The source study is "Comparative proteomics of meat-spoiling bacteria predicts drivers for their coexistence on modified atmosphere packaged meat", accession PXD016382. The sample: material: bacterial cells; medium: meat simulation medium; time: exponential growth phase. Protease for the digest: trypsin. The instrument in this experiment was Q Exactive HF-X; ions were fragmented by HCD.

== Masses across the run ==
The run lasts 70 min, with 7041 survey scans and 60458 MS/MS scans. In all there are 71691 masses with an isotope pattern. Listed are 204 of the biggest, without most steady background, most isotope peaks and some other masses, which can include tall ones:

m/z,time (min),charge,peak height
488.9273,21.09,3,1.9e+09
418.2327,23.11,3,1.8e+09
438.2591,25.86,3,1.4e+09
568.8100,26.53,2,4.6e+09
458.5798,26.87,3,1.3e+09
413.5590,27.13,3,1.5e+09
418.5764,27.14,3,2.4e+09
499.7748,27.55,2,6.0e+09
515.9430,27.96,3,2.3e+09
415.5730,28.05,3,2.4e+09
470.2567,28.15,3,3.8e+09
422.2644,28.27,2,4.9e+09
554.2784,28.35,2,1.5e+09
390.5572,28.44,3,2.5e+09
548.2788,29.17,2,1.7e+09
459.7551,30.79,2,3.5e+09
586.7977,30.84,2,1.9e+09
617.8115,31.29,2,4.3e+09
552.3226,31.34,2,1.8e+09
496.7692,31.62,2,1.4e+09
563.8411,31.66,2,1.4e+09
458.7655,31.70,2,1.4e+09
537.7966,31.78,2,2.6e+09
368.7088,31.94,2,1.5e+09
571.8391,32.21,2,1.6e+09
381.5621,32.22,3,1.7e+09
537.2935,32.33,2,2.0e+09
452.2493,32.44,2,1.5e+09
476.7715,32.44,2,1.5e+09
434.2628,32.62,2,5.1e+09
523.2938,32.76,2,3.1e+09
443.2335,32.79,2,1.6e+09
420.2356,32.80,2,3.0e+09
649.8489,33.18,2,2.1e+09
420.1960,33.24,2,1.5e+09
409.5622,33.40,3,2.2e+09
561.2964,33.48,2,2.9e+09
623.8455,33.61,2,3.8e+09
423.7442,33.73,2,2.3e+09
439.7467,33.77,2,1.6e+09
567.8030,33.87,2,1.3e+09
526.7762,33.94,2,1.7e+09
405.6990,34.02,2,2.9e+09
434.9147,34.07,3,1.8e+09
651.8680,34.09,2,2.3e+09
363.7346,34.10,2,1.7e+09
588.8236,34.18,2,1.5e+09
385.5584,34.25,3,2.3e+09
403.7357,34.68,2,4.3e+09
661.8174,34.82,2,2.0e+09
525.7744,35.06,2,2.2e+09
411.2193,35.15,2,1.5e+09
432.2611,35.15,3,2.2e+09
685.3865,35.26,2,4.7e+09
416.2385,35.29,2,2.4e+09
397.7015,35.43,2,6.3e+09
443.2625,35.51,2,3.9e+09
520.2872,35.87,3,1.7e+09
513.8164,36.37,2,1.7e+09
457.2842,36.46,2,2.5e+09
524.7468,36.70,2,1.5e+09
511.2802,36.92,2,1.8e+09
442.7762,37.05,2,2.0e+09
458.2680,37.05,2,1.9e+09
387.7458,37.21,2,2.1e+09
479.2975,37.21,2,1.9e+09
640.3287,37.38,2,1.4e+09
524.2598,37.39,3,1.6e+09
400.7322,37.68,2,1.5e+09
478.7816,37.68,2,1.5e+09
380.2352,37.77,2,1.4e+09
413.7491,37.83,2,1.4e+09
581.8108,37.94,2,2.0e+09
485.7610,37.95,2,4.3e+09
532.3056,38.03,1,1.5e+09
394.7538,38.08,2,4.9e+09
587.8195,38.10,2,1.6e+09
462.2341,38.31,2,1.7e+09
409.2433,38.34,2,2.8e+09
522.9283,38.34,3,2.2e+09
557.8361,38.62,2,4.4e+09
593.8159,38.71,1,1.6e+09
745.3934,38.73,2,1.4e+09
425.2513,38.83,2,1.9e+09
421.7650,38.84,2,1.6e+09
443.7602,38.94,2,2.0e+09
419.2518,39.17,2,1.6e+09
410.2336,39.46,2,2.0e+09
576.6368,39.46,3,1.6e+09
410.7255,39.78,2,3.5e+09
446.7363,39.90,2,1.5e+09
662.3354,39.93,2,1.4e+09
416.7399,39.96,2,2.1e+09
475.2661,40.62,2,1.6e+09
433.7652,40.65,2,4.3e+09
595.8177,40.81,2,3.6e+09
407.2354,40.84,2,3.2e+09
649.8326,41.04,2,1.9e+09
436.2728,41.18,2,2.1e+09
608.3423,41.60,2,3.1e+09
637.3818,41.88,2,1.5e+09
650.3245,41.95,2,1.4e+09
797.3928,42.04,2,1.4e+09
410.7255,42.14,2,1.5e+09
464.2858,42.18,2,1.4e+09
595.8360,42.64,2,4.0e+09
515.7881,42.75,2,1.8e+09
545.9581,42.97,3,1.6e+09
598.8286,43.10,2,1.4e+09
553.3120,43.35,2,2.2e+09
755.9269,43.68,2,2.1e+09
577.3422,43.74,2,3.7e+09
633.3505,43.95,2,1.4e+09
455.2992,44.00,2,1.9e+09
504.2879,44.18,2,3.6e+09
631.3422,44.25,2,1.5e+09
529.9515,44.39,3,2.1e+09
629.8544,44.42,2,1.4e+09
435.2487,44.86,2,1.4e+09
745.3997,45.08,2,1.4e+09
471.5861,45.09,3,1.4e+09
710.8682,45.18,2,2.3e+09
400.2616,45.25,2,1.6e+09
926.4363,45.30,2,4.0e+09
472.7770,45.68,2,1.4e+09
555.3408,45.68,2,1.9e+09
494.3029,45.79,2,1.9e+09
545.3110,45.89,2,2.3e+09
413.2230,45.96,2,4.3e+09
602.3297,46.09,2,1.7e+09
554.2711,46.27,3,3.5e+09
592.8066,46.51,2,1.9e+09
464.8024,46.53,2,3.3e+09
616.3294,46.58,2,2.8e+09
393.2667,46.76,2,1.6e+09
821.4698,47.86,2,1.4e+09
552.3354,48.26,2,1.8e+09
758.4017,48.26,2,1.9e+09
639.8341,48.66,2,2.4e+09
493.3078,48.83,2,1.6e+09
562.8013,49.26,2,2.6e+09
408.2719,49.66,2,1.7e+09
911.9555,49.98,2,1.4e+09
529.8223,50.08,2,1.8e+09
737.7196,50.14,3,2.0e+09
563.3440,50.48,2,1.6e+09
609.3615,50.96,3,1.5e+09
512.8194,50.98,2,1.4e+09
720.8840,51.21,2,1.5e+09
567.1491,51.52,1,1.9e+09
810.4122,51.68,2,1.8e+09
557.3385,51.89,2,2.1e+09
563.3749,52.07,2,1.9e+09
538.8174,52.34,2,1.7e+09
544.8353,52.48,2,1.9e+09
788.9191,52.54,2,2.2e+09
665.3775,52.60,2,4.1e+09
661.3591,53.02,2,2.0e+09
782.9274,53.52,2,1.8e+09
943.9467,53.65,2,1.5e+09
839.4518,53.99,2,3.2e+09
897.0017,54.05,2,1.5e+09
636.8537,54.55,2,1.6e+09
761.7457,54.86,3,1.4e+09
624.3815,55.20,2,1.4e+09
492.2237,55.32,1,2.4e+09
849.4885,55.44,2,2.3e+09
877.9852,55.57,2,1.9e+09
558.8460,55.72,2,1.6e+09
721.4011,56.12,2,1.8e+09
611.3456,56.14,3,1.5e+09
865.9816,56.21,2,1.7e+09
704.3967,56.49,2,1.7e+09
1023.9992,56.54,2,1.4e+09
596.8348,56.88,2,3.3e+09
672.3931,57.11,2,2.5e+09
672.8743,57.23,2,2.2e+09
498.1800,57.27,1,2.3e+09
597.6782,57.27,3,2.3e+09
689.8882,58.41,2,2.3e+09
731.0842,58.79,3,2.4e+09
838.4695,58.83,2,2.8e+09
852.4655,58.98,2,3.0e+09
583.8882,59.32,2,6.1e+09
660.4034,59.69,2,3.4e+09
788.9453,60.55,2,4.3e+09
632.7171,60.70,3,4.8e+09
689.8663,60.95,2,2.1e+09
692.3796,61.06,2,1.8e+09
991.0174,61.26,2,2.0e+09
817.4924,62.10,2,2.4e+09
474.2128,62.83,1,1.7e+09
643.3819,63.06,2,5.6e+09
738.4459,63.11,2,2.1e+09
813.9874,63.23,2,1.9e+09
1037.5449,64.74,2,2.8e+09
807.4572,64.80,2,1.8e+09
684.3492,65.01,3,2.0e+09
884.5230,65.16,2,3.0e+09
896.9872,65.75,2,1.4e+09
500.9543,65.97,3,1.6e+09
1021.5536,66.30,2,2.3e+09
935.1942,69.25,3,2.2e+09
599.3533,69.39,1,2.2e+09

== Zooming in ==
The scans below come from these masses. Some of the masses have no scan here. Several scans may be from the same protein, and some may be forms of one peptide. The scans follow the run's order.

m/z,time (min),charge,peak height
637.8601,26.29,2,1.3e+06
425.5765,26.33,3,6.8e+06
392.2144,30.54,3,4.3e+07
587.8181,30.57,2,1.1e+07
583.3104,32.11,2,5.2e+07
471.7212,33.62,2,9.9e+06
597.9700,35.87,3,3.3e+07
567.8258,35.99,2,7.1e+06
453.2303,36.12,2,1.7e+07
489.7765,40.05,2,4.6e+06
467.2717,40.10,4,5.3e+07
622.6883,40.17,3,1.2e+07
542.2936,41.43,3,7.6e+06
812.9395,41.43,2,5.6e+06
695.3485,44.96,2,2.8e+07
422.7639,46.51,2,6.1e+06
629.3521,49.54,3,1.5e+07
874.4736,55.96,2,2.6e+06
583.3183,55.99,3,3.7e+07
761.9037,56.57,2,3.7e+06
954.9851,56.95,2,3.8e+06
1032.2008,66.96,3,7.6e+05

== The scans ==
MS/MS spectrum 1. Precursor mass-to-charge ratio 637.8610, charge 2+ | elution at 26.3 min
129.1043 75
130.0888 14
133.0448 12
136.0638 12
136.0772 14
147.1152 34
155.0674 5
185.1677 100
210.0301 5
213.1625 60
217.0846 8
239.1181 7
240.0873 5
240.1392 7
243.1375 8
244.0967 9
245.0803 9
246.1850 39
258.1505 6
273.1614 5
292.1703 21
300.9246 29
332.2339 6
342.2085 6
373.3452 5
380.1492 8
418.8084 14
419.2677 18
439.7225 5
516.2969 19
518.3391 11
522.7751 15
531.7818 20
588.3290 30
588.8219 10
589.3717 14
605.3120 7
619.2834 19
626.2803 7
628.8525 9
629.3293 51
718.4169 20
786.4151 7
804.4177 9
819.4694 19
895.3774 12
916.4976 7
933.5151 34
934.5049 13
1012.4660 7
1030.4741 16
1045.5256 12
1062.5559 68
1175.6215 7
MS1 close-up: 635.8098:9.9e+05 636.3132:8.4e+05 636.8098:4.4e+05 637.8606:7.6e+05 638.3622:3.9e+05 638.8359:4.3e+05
Identified fragments:
mz,ion
129.1043,y1-H2O
130.0888,y1-NH3
147.1152,y1
185.1677,a2
213.1625,b2
240.1392,int. AVS-H2O
243.1375,int. LE
244.0967,int. EN
258.1505,int. AVS
273.1614,int. SGK
332.2339,y3
342.2085,b3
419.2677,y4
518.3391,y5
522.7751,y10-H2O^2
531.7818,y10^2
588.3290,y11^2
589.3717,y6
628.8525,parent-H2O^2
718.4169,y7
819.4694,y8
916.4976,y9-NH3
933.5151,y9
1045.5256,y10-NH3
1062.5559,y10
Possible sequences:
1. VLENTEAVSGKK, 99%

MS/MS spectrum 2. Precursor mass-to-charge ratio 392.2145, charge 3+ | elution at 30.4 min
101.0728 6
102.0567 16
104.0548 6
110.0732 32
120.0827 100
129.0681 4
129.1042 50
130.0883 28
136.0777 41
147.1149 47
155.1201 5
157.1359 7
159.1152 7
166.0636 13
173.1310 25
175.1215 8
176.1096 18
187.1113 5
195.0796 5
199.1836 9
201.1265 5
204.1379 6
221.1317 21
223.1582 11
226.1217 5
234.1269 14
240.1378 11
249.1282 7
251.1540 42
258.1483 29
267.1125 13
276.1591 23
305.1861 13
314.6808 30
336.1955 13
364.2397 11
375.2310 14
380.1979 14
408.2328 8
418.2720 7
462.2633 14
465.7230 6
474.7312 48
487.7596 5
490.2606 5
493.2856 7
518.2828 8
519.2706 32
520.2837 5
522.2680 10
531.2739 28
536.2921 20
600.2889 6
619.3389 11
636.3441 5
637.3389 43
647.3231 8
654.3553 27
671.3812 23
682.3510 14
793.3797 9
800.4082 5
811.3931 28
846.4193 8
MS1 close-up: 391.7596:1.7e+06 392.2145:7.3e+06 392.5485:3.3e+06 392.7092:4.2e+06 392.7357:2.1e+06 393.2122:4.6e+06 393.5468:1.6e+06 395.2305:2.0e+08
Identified fragments:
mz,ion
102.0567,imm E
110.0732,imm H
129.1042,y1-H2O
130.0883,y1-NH3
136.0777,imm Y
147.1149,y1
199.1836,a2
258.1483,y2-H2O
276.1591,y2
364.2397,b3
375.2310,y3
380.1979,int. LHE
462.2633,y4
465.7230,y8-H2O^2
474.7312,y8^2
493.2856,b4
522.2680,y9-H2O^2
531.2739,y9^2
682.3510,y6
793.3797,y7-H2O
800.4082,b7
811.3931,y7
Possible sequences:
1. LLHEYGSVEK, 99%

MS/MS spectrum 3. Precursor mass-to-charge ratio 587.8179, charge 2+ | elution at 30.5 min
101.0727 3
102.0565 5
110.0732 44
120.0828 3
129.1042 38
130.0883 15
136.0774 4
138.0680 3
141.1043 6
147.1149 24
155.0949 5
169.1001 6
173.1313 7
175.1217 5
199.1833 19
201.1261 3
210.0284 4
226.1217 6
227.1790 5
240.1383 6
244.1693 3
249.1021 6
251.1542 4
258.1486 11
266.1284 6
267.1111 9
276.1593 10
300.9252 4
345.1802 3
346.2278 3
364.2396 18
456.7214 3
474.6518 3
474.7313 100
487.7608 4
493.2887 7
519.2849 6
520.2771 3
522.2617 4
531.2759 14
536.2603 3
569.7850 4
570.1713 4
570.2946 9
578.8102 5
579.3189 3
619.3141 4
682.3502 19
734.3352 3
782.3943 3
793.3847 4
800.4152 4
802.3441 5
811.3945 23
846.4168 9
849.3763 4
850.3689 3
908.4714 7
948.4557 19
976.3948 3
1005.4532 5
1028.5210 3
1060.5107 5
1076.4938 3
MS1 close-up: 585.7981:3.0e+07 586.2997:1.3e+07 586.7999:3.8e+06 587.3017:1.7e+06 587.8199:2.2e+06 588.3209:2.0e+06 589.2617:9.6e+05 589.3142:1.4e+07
The same neutral mass as scan 2, in a different charge state and at about the same time. Recurring here: that scan's b3, b4, y1, y2, y6, y7, y8^2 and y9^2.
Identified fragments:
mz,ion
102.0565,imm E
110.0732,imm H
129.1042,y1-H2O
130.0883,y1-NH3
136.0774,imm Y
147.1149,y1
199.1833,a2
227.1790,b2
249.1021,int. HE-H2O
251.1542,int. LH
258.1486,y2-H2O
267.1111,int. HE
276.1593,y2
346.2278,b3-H2O
364.2396,b3
474.7313,y8^2
493.2887,b4
519.2849,y5
531.2759,y9^2
578.8102,parent-H2O^2
682.3502,y6
782.3943,b7-H2O
793.3847,y7-H2O
811.3945,y7
948.4557,y8
1028.5210,b9
Possible sequences:
1. LLHEYGSVEK, 99%

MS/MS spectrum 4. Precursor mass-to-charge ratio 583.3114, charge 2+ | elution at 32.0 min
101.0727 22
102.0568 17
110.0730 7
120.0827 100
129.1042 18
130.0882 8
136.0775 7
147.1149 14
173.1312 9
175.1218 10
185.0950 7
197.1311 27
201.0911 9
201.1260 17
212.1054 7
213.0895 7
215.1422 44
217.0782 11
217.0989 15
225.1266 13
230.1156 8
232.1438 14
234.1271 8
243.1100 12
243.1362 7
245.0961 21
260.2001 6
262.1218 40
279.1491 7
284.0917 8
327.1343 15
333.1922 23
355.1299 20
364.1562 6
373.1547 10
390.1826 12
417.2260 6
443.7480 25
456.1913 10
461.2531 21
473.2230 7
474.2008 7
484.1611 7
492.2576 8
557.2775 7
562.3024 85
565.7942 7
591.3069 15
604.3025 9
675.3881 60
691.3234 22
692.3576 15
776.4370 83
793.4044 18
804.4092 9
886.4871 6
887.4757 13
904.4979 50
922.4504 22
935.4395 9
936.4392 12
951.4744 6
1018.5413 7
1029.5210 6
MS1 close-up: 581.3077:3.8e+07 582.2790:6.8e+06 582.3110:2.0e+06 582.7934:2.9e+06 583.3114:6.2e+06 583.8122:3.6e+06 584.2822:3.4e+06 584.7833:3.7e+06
Identified fragments:
mz,ion
101.0727,imm Q
120.0827,imm F
175.1218,y1
197.1311,int. TL-H2O
212.1054,int. QT-H2O
215.1422,int. TL
230.1156,int. QT
232.1438,y2
234.1271,a2
243.1100,int. NQ
245.0961,b2-NH3
262.1218,b2
333.1922,y3
373.1547,b3-NH3
390.1826,b3
443.7480,y8-H2O^2
461.2531,y4
473.2230,b4-H2O
474.2008,b4-NH3
562.3024,y5
675.3881,y6
776.4370,y7
886.4871,y8-H2O
887.4757,y8-NH3
904.4979,y8
1018.5413,y9
Possible sequences:
1. FNQTLTQTGR, 99%
Further peaks fit a co-eluting peptide: SEFLSSNNNR, 2+, precursor 584.28. Ions: b3 364.1562, y6 691.3234, y7 804.4092, y8 951.4744

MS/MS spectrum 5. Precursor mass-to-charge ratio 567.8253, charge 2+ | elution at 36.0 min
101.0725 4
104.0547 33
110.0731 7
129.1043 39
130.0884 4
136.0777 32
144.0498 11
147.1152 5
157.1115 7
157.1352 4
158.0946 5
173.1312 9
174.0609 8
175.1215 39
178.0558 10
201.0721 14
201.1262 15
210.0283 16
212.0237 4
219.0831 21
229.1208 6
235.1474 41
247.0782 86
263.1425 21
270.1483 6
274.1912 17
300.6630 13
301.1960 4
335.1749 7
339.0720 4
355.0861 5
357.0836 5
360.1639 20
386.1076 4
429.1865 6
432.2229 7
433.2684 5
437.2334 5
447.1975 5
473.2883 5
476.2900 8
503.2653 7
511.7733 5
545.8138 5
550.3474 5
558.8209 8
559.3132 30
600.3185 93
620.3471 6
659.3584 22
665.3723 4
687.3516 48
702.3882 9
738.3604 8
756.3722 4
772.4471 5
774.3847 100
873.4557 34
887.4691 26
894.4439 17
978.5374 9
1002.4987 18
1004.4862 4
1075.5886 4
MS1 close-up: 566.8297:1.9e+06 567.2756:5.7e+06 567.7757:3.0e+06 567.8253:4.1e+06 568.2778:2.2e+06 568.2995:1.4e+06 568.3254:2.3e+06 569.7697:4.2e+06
Identified fragments:
mz,ion
136.0777,imm Y
157.1115,y1-H2O
158.0946,y1-NH3
175.1215,y1
476.2900,y4
558.8209,parent-H2O^2
559.3132,parent-NH3^2
659.3584,b5
702.3882,y6
772.4471,b6
978.5374,y8
Possible sequences:
1. RYIPEITSR, 99%
Further peaks fit a co-eluting peptide: MDLSSPAAADR, 2+, precursor 567.28. Ions: b2 247.0782, b3 360.1639, y4 432.2229, b4 447.1975, y5 503.2653, y6 600.3185, y7 687.3516, y8 774.3847, y9 887.4691, y10 1002.4987

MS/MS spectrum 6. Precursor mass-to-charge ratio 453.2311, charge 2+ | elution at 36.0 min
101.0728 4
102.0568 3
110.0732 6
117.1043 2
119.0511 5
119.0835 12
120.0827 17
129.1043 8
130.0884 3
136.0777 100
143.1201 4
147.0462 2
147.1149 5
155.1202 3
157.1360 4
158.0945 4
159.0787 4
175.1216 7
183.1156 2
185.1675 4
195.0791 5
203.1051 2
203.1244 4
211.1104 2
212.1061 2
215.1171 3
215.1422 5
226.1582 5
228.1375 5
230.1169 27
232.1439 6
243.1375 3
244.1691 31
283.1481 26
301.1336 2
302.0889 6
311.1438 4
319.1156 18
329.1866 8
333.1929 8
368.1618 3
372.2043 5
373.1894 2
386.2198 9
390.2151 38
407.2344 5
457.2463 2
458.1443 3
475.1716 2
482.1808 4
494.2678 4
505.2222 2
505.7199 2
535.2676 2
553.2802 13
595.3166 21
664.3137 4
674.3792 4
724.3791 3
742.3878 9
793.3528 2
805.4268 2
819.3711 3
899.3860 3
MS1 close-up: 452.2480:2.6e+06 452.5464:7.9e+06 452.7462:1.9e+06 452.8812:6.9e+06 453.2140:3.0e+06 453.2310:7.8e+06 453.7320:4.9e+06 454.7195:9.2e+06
Identified fragments:
mz,ion
120.0827,imm F
129.1043,y1-H2O
130.0884,y1-NH3
136.0777,imm Y
147.1149,y1
226.1582,y2-H2O
244.1691,y2
283.1481,a2
311.1438,b2
407.2344,y3
494.2678,y4
595.3166,y5
724.3791,y6-H2O
742.3878,y6
Possible sequences:
1. YFTSYPK, 99%

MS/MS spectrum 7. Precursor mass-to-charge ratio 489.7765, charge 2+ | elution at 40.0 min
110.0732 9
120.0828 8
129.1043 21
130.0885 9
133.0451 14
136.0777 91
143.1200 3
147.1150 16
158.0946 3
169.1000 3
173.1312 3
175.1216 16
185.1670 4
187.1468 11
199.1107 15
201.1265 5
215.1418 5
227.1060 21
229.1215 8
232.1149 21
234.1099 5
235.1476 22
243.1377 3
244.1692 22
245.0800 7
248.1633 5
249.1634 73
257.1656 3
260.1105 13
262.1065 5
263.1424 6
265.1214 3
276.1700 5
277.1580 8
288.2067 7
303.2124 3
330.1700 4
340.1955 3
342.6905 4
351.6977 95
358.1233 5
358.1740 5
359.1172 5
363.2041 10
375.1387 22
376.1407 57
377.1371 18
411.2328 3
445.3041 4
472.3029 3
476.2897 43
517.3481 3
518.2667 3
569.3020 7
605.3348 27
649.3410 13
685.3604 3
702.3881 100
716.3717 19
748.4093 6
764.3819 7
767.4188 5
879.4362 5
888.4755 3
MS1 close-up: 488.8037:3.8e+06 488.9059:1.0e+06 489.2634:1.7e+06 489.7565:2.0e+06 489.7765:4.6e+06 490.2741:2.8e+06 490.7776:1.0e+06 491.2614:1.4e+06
Against scan 5, this peptide measures about 156.10 Da lighter. Shared peaks include that scan's y1, y4 and y6.
Identified fragments:
mz,ion
136.0777,imm Y
158.0946,y1-NH3
175.1216,y1
187.1468,int. IT-CO
199.1107,int. PE-CO
215.1418,int. IT
227.1060,int. PE
243.1377,int. EI
249.1634,a2
277.1580,b2
342.6905,y6-H2O^2
351.6977,y6^2
363.2041,y3
476.2897,y4
605.3348,y5
685.3604,y6-NH3
702.3881,y6
Possible sequences:
1. YIPEITSR, 90%
Further peaks fit a co-eluting peptide: VYFGTYTK, 2+, precursor 489.76. Ions: y1 147.1150, y2 248.1633, b2 263.1424, y3 411.2328, y5 569.3020, y6 716.3717, y7 879.4362

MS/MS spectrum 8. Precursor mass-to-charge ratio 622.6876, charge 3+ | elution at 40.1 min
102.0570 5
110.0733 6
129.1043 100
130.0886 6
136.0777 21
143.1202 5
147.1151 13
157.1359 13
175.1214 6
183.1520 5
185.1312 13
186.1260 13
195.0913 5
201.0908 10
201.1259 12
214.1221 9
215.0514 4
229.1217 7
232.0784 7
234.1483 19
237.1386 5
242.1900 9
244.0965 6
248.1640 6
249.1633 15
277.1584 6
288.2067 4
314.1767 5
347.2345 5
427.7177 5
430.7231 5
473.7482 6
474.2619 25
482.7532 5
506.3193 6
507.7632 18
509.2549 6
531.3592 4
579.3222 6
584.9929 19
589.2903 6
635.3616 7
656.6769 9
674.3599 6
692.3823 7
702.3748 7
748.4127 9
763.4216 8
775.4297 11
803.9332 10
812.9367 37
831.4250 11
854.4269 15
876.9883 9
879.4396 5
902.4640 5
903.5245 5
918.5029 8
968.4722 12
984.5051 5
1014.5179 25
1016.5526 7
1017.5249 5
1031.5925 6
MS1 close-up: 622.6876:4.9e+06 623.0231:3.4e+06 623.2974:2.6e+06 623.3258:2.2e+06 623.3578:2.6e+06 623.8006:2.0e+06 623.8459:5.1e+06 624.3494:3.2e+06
Identified fragments:
mz,ion
102.0570,imm E
129.1043,y1-H2O
130.0886,y1-NH3
136.0777,imm Y
147.1151,y1
234.1483,y2
242.1900,b2
347.2345,y3
531.3592,y5
584.9929,y15^3
748.4127,y13^2
775.4297,y7
803.9332,y14-H2O^2
812.9367,y14^2
876.9883,y15^2
903.5245,y8
Possible sequences:
1. LKENLTTYKEDALLSK, 99%
Further peaks fit a co-eluting peptide: HVVGLEGANSAEIDPETK, 3+, precursor 622.65. Ions: b2 237.1386, y2 248.1640, y4 474.2619, b5 506.3193, y5 589.2903, b6 635.3616, b7 692.3823, y6 702.3748, b8 763.4216, y7 831.4250, y8 902.4640

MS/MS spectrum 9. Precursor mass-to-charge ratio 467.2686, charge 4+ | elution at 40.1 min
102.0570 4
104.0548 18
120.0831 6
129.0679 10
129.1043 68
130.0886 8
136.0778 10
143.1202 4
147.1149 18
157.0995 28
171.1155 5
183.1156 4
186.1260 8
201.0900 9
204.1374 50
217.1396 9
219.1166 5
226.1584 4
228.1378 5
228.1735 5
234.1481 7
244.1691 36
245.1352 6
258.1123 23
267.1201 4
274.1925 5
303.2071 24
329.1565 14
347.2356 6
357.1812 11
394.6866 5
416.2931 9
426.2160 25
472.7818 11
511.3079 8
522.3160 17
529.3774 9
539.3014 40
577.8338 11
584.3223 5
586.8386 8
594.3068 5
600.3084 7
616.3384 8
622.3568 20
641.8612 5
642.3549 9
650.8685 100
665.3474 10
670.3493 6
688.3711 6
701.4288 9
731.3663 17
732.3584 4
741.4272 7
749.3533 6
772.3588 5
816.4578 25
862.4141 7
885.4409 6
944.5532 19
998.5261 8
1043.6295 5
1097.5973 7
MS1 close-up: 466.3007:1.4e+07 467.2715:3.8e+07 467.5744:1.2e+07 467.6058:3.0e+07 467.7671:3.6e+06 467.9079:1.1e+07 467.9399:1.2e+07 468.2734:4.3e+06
Same neutral mass as scan 8, at another charge and at about the same time. Recurring here: that scan's y1, y2 and y3.
Identified fragments:
mz,ion
130.0886,y1-NH3
136.0778,imm Y
147.1149,y1
234.1481,y2
347.2356,y3
584.3223,y10^2
Possible sequences:
1. LKENLTTYKEDALLSK, 90%

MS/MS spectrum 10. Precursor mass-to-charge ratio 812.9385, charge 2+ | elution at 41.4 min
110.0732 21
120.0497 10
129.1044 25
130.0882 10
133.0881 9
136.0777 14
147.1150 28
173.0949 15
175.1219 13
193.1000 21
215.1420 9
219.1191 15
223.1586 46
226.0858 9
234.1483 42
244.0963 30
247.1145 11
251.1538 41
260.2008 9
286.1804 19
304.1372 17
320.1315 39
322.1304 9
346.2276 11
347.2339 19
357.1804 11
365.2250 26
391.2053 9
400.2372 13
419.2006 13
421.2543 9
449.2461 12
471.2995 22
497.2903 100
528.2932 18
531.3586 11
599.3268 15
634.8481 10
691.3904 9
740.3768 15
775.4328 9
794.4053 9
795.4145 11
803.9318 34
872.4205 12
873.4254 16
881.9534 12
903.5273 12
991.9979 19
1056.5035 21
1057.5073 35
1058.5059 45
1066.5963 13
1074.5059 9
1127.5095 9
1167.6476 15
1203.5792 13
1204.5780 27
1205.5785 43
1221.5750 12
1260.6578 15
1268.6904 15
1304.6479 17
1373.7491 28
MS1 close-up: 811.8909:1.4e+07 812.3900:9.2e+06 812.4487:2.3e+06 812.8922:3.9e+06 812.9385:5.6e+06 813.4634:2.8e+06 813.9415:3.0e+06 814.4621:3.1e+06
Against scan 8, the neutral mass is about 241.18 Da lighter. Shared peaks include that scan's y1, y2, y3, y5, y7 and y8.
Identified fragments:
mz,ion
129.1044,y1-H2O
130.0882,y1-NH3
136.0777,imm Y
147.1150,y1
226.0858,b2-H2O
234.1483,y2
244.0963,b2
347.2339,y3
357.1804,b3
531.3586,y5
634.8481,y11^2
691.3904,y12^2
775.4328,y7
803.9318,parent-H2O^2
903.5273,y8
1066.5963,y9
1167.6476,y10
1268.6904,y11
Possible sequences:
1. ENLTTYKEDALLSK, 99%
Further peaks fit a co-eluting peptide: TAM[+15.9949]VFGQMNEPPGAR, 2+, precursor 811.39. Ions: b2 173.0949, y1 175.1219, b3 320.1315, y4 400.2372, b4 419.2006, y5 497.2903, y7 740.3768, y10 1056.5035, y11 1203.5792

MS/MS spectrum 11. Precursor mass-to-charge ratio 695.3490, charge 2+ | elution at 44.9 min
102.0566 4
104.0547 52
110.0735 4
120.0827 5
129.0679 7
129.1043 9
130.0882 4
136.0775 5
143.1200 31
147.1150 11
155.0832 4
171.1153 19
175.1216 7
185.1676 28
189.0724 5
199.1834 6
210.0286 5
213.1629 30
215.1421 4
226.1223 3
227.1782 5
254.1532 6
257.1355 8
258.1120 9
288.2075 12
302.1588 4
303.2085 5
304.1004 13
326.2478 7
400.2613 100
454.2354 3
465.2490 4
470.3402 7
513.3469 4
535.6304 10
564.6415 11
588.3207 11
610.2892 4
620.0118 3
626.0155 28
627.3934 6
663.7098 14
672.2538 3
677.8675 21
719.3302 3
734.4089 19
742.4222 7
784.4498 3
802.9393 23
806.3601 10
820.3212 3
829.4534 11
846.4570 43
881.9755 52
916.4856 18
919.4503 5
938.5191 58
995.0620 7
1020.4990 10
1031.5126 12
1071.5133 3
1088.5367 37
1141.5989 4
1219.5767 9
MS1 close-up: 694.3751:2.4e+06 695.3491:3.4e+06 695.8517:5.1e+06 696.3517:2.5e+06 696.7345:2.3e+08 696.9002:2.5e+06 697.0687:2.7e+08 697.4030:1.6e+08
Identified fragments:
mz,ion
104.0547,imm M
129.1043,y1-H2O
130.0882,y1-NH3
143.1200,a2
147.1150,y1
171.1153,b2
254.1532,int. PGV
302.1588,b3
303.2085,y3
304.1004,int. MGD
400.2613,y4
513.3469,y5
610.2892,y12^2
627.3934,y6
742.4222,y7
829.4534,y8
916.4856,y9
1031.5126,y10
1071.5133,y11-NH3
1088.5367,y11
1219.5767,y12
Possible sequences:
1. GLMGDSSDNIPGVK, 99%

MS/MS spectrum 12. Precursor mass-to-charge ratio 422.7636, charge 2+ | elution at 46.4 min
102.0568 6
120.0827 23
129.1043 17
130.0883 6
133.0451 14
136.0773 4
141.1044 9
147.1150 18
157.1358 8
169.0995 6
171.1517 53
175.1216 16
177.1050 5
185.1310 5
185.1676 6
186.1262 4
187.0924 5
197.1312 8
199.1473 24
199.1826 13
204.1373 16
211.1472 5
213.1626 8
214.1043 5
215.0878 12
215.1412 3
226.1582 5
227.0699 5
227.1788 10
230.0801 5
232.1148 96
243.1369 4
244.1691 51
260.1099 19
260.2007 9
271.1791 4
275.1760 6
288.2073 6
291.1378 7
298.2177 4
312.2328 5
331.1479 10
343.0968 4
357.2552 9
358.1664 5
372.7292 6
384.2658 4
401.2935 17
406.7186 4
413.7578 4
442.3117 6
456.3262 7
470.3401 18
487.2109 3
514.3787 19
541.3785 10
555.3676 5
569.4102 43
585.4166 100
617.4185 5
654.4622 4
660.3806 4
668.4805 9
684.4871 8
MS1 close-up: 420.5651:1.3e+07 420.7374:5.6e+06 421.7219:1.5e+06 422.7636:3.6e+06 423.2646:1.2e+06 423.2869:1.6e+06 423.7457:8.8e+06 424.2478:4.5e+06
Identified fragments:
mz,ion
133.0451,a1
175.1216,y1
232.1148,a2
260.1099,b2
271.1791,y2-NH3
288.2073,y2
298.2177,int. AIL
331.1479,b3
384.2658,y3-NH3
401.2935,y3
413.7578,parent-H2O^2
514.3787,y4
585.4166,y5
684.4871,y6
Possible sequences:
1. C[+57.0215]VAILLR, 99%

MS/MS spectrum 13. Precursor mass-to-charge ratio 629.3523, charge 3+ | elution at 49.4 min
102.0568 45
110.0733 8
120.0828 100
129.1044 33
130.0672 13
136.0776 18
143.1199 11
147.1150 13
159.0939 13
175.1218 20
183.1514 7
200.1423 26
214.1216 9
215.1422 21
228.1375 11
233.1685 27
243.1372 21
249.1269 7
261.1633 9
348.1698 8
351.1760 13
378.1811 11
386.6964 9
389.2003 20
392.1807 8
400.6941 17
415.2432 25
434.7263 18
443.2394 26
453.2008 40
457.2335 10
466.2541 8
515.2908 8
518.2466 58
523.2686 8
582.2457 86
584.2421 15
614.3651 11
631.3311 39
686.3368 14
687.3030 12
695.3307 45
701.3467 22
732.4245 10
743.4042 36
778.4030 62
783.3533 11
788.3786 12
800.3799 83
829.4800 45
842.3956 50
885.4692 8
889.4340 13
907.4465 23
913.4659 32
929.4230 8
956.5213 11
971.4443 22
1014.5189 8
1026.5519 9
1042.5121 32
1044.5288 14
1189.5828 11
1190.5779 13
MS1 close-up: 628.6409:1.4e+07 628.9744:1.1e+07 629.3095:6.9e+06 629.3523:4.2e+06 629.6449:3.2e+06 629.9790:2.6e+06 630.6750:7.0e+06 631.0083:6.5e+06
Identified fragments:
mz,ion
102.0568,imm E
129.1044,y1-H2O
147.1150,y1
415.2432,y7^2
515.2908,b5
614.3651,b6
732.4245,y6
743.4042,b7
829.4800,y7
956.5213,b9
Possible sequences:
1. KGITDVEVNTPETLLEK, 90%
Further peaks fit a co-eluting peptide: LTNHGYNIEFIEMM[+15.9949]R, 3+, precursor 628.64. Ions: y1 175.1218, b2 215.1422, y3 453.2008, b5 523.2686, y4 582.2457, b6 686.3368, y5 695.3307, b7 800.3799, b8 913.4659, y7 971.4443, b9 1042.5121, b10 1189.5828

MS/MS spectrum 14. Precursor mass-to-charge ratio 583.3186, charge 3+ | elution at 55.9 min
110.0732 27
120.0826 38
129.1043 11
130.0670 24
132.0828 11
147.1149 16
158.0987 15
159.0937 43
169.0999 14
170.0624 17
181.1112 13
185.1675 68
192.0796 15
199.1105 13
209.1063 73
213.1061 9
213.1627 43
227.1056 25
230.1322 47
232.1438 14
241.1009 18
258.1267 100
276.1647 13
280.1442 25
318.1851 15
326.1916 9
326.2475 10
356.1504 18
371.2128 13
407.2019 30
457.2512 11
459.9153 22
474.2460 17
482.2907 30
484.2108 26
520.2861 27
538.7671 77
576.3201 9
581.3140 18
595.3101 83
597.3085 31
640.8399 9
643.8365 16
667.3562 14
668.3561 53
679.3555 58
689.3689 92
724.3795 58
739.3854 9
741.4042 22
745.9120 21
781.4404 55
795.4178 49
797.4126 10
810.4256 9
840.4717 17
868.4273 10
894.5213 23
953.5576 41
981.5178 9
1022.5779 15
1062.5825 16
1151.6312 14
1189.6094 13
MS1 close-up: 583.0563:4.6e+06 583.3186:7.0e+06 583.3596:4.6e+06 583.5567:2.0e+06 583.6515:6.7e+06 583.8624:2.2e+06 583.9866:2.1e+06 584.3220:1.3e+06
Identified fragments:
mz,ion
110.0732,imm H
159.0937,imm W
230.1322,a2
232.1438,y2
258.1267,b2
356.1504,int. PEE
371.2128,b3
459.9153,y12^3
482.2907,y4
484.2108,int. PEEQ
576.3201,y10^2
597.3085,b5
640.8399,y11^2
668.3561,y6
689.3689,y12^2
745.9120,y13^2
781.4404,y7
894.5213,y8
1022.5779,y9
1062.5825,b9-H2O
1151.6312,b10
Possible sequences:
1. WALPEEQILADHLGR, 99%

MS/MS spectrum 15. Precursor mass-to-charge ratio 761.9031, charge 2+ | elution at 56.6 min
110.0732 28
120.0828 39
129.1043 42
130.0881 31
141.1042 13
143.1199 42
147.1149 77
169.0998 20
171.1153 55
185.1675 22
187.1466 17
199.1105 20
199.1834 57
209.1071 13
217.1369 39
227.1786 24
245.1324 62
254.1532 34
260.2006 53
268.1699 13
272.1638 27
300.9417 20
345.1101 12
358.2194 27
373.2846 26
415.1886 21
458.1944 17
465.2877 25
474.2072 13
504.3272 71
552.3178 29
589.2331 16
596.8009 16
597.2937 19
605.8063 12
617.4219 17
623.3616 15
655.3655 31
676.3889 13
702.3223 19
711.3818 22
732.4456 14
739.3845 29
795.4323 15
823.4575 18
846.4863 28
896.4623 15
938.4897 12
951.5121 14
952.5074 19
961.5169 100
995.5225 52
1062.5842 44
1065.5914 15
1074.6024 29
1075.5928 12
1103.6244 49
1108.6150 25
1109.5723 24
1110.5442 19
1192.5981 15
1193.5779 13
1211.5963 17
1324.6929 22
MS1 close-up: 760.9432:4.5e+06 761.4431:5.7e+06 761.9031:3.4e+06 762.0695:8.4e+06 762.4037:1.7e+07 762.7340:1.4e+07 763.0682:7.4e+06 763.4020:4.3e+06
Identified fragments:
mz,ion
120.0828,imm F
129.1043,y1-H2O
130.0881,y1-NH3
147.1149,y1
171.1153,a2
199.1105,b2
260.2006,y2
358.2194,int. PFI
415.1886,b4
504.3272,y4
597.2937,b6-H2O
711.3818,y12^2
995.5225,y8
1108.6150,y9
1324.6929,y11
Possible sequences:
1. TPSELSEQFPFIK, 99%

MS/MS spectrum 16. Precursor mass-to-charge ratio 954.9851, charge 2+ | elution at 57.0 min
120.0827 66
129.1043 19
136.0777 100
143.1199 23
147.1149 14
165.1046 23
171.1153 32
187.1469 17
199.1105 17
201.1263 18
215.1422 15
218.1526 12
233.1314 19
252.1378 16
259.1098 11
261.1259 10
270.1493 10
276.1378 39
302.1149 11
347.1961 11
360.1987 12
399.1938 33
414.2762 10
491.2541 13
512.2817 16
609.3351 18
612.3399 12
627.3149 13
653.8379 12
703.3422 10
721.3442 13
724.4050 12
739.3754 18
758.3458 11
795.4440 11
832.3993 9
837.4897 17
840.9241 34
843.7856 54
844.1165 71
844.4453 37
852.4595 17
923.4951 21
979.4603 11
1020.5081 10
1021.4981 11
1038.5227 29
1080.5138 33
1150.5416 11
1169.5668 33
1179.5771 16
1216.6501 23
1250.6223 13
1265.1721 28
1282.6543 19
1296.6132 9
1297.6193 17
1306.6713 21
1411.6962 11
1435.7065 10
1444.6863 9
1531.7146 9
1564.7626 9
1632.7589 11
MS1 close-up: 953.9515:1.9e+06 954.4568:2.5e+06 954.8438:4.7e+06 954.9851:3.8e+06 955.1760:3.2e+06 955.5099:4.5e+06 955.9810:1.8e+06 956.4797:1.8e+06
Identified fragments:
mz,ion
129.1043,y1-H2O
136.0777,imm Y
147.1149,y1
201.1263,a2
218.1526,y2
252.1378,int. PTA-H2O
270.1493,int. PTA
347.1961,y3
399.1938,int. PTAE
491.2541,int. VYVE
512.2817,int. PTAEL
609.3351,y5
840.9241,y16^2
923.4951,y9
1020.5081,y10-H2O
1021.4981,y10-NH3
1038.5227,y10
1169.5668,y11
1282.6543,y12
1411.6962,y13
Possible sequences:
1. DIPTAELMDGASVYVEAK, 99%
Further peaks fit a co-eluting peptide: TLEEGQAVTFEVEDGQR, 2+, precursor 954.47. Ions: b2 215.1422, y6 703.3422, y8 979.4603, y9 1080.5138, y10 1179.5771, y11 1250.6223, y13 1435.7065

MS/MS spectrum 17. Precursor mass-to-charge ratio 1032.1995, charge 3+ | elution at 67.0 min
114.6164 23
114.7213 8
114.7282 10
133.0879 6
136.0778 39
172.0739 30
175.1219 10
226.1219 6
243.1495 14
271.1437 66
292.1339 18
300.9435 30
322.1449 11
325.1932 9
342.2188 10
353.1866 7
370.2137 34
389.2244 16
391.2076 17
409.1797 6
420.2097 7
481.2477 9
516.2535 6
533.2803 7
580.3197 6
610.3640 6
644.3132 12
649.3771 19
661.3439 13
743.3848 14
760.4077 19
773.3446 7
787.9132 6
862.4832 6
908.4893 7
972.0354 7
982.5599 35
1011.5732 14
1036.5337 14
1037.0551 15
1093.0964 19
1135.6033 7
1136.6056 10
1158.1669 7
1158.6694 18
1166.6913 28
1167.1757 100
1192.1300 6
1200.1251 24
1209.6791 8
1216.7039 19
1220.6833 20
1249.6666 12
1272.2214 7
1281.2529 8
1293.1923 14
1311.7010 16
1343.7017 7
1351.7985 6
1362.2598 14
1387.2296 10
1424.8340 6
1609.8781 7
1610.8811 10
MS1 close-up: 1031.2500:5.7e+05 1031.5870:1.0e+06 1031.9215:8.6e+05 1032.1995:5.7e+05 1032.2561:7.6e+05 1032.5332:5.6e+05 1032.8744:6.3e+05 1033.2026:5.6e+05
Identified fragments:
mz,ion
136.0778,imm Y
175.1219,y1
322.1449,b3
409.1797,b4
972.0354,y16^2
1036.5337,y17^2
1093.0964,y18^2
1200.1251,y20^2
1220.6833,y10
1249.6666,y21^2
1293.1923,y22^2
1343.7017,y23^2
1387.2296,y24^2
Possible sequences:
1. TGYSTSVDVLEQLQSEHPIIDLVMTYR, 90%

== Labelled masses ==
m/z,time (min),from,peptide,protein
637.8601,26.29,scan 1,VLENTEAVSGKK,polA
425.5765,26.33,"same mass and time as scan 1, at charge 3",VLENTEAVSGKK,polA
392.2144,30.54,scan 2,LLHEYGSVEK,polA
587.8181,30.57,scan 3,LLHEYGSVEK,polA
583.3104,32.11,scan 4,FNQTLTQTGR,polA
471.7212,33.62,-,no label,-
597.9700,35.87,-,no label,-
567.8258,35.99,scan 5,RYIPEITSR,polA
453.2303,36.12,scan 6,YFTSYPK,polA
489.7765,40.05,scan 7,YIPEITSR,polA
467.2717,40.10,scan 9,LKENLTTYKEDALLSK,polA
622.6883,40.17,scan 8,LKENLTTYKEDALLSK,polA
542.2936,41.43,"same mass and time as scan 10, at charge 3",ENLTTYKEDALLSK,polA
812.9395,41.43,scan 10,ENLTTYKEDALLSK,polA
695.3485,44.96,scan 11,GLMGDSSDNIPGVK,polA
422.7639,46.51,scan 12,C[+57.0215]VAILLR,polA
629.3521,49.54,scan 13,KGITDVEVNTPETLLEK,polA
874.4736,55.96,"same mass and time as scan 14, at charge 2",WALPEEQILADHLGR,polA
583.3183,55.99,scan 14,WALPEEQILADHLGR,polA
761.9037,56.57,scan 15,TPSELSEQFPFIK,polA
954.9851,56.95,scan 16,DIPTAELMDGASVYVEAK,polA
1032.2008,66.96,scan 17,TGYSTSVDVLEQLQSEHPIIDLVMTYR,polA

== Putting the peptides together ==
- Scans 1, 2, 3, 4, 5, 6, 7, 8, 9, 10, 11, 12, 13, 14, 15, 16 and 17: 15 peptides of DNA polymerase I (polA, A0A1D2LXK9). These scans cover residues 81-93, 154-170, 183-196, 206-243, 309-326, 379-385, 438-452, 555-581, 609-618, 742-748 and 774-782 of its 879 residues.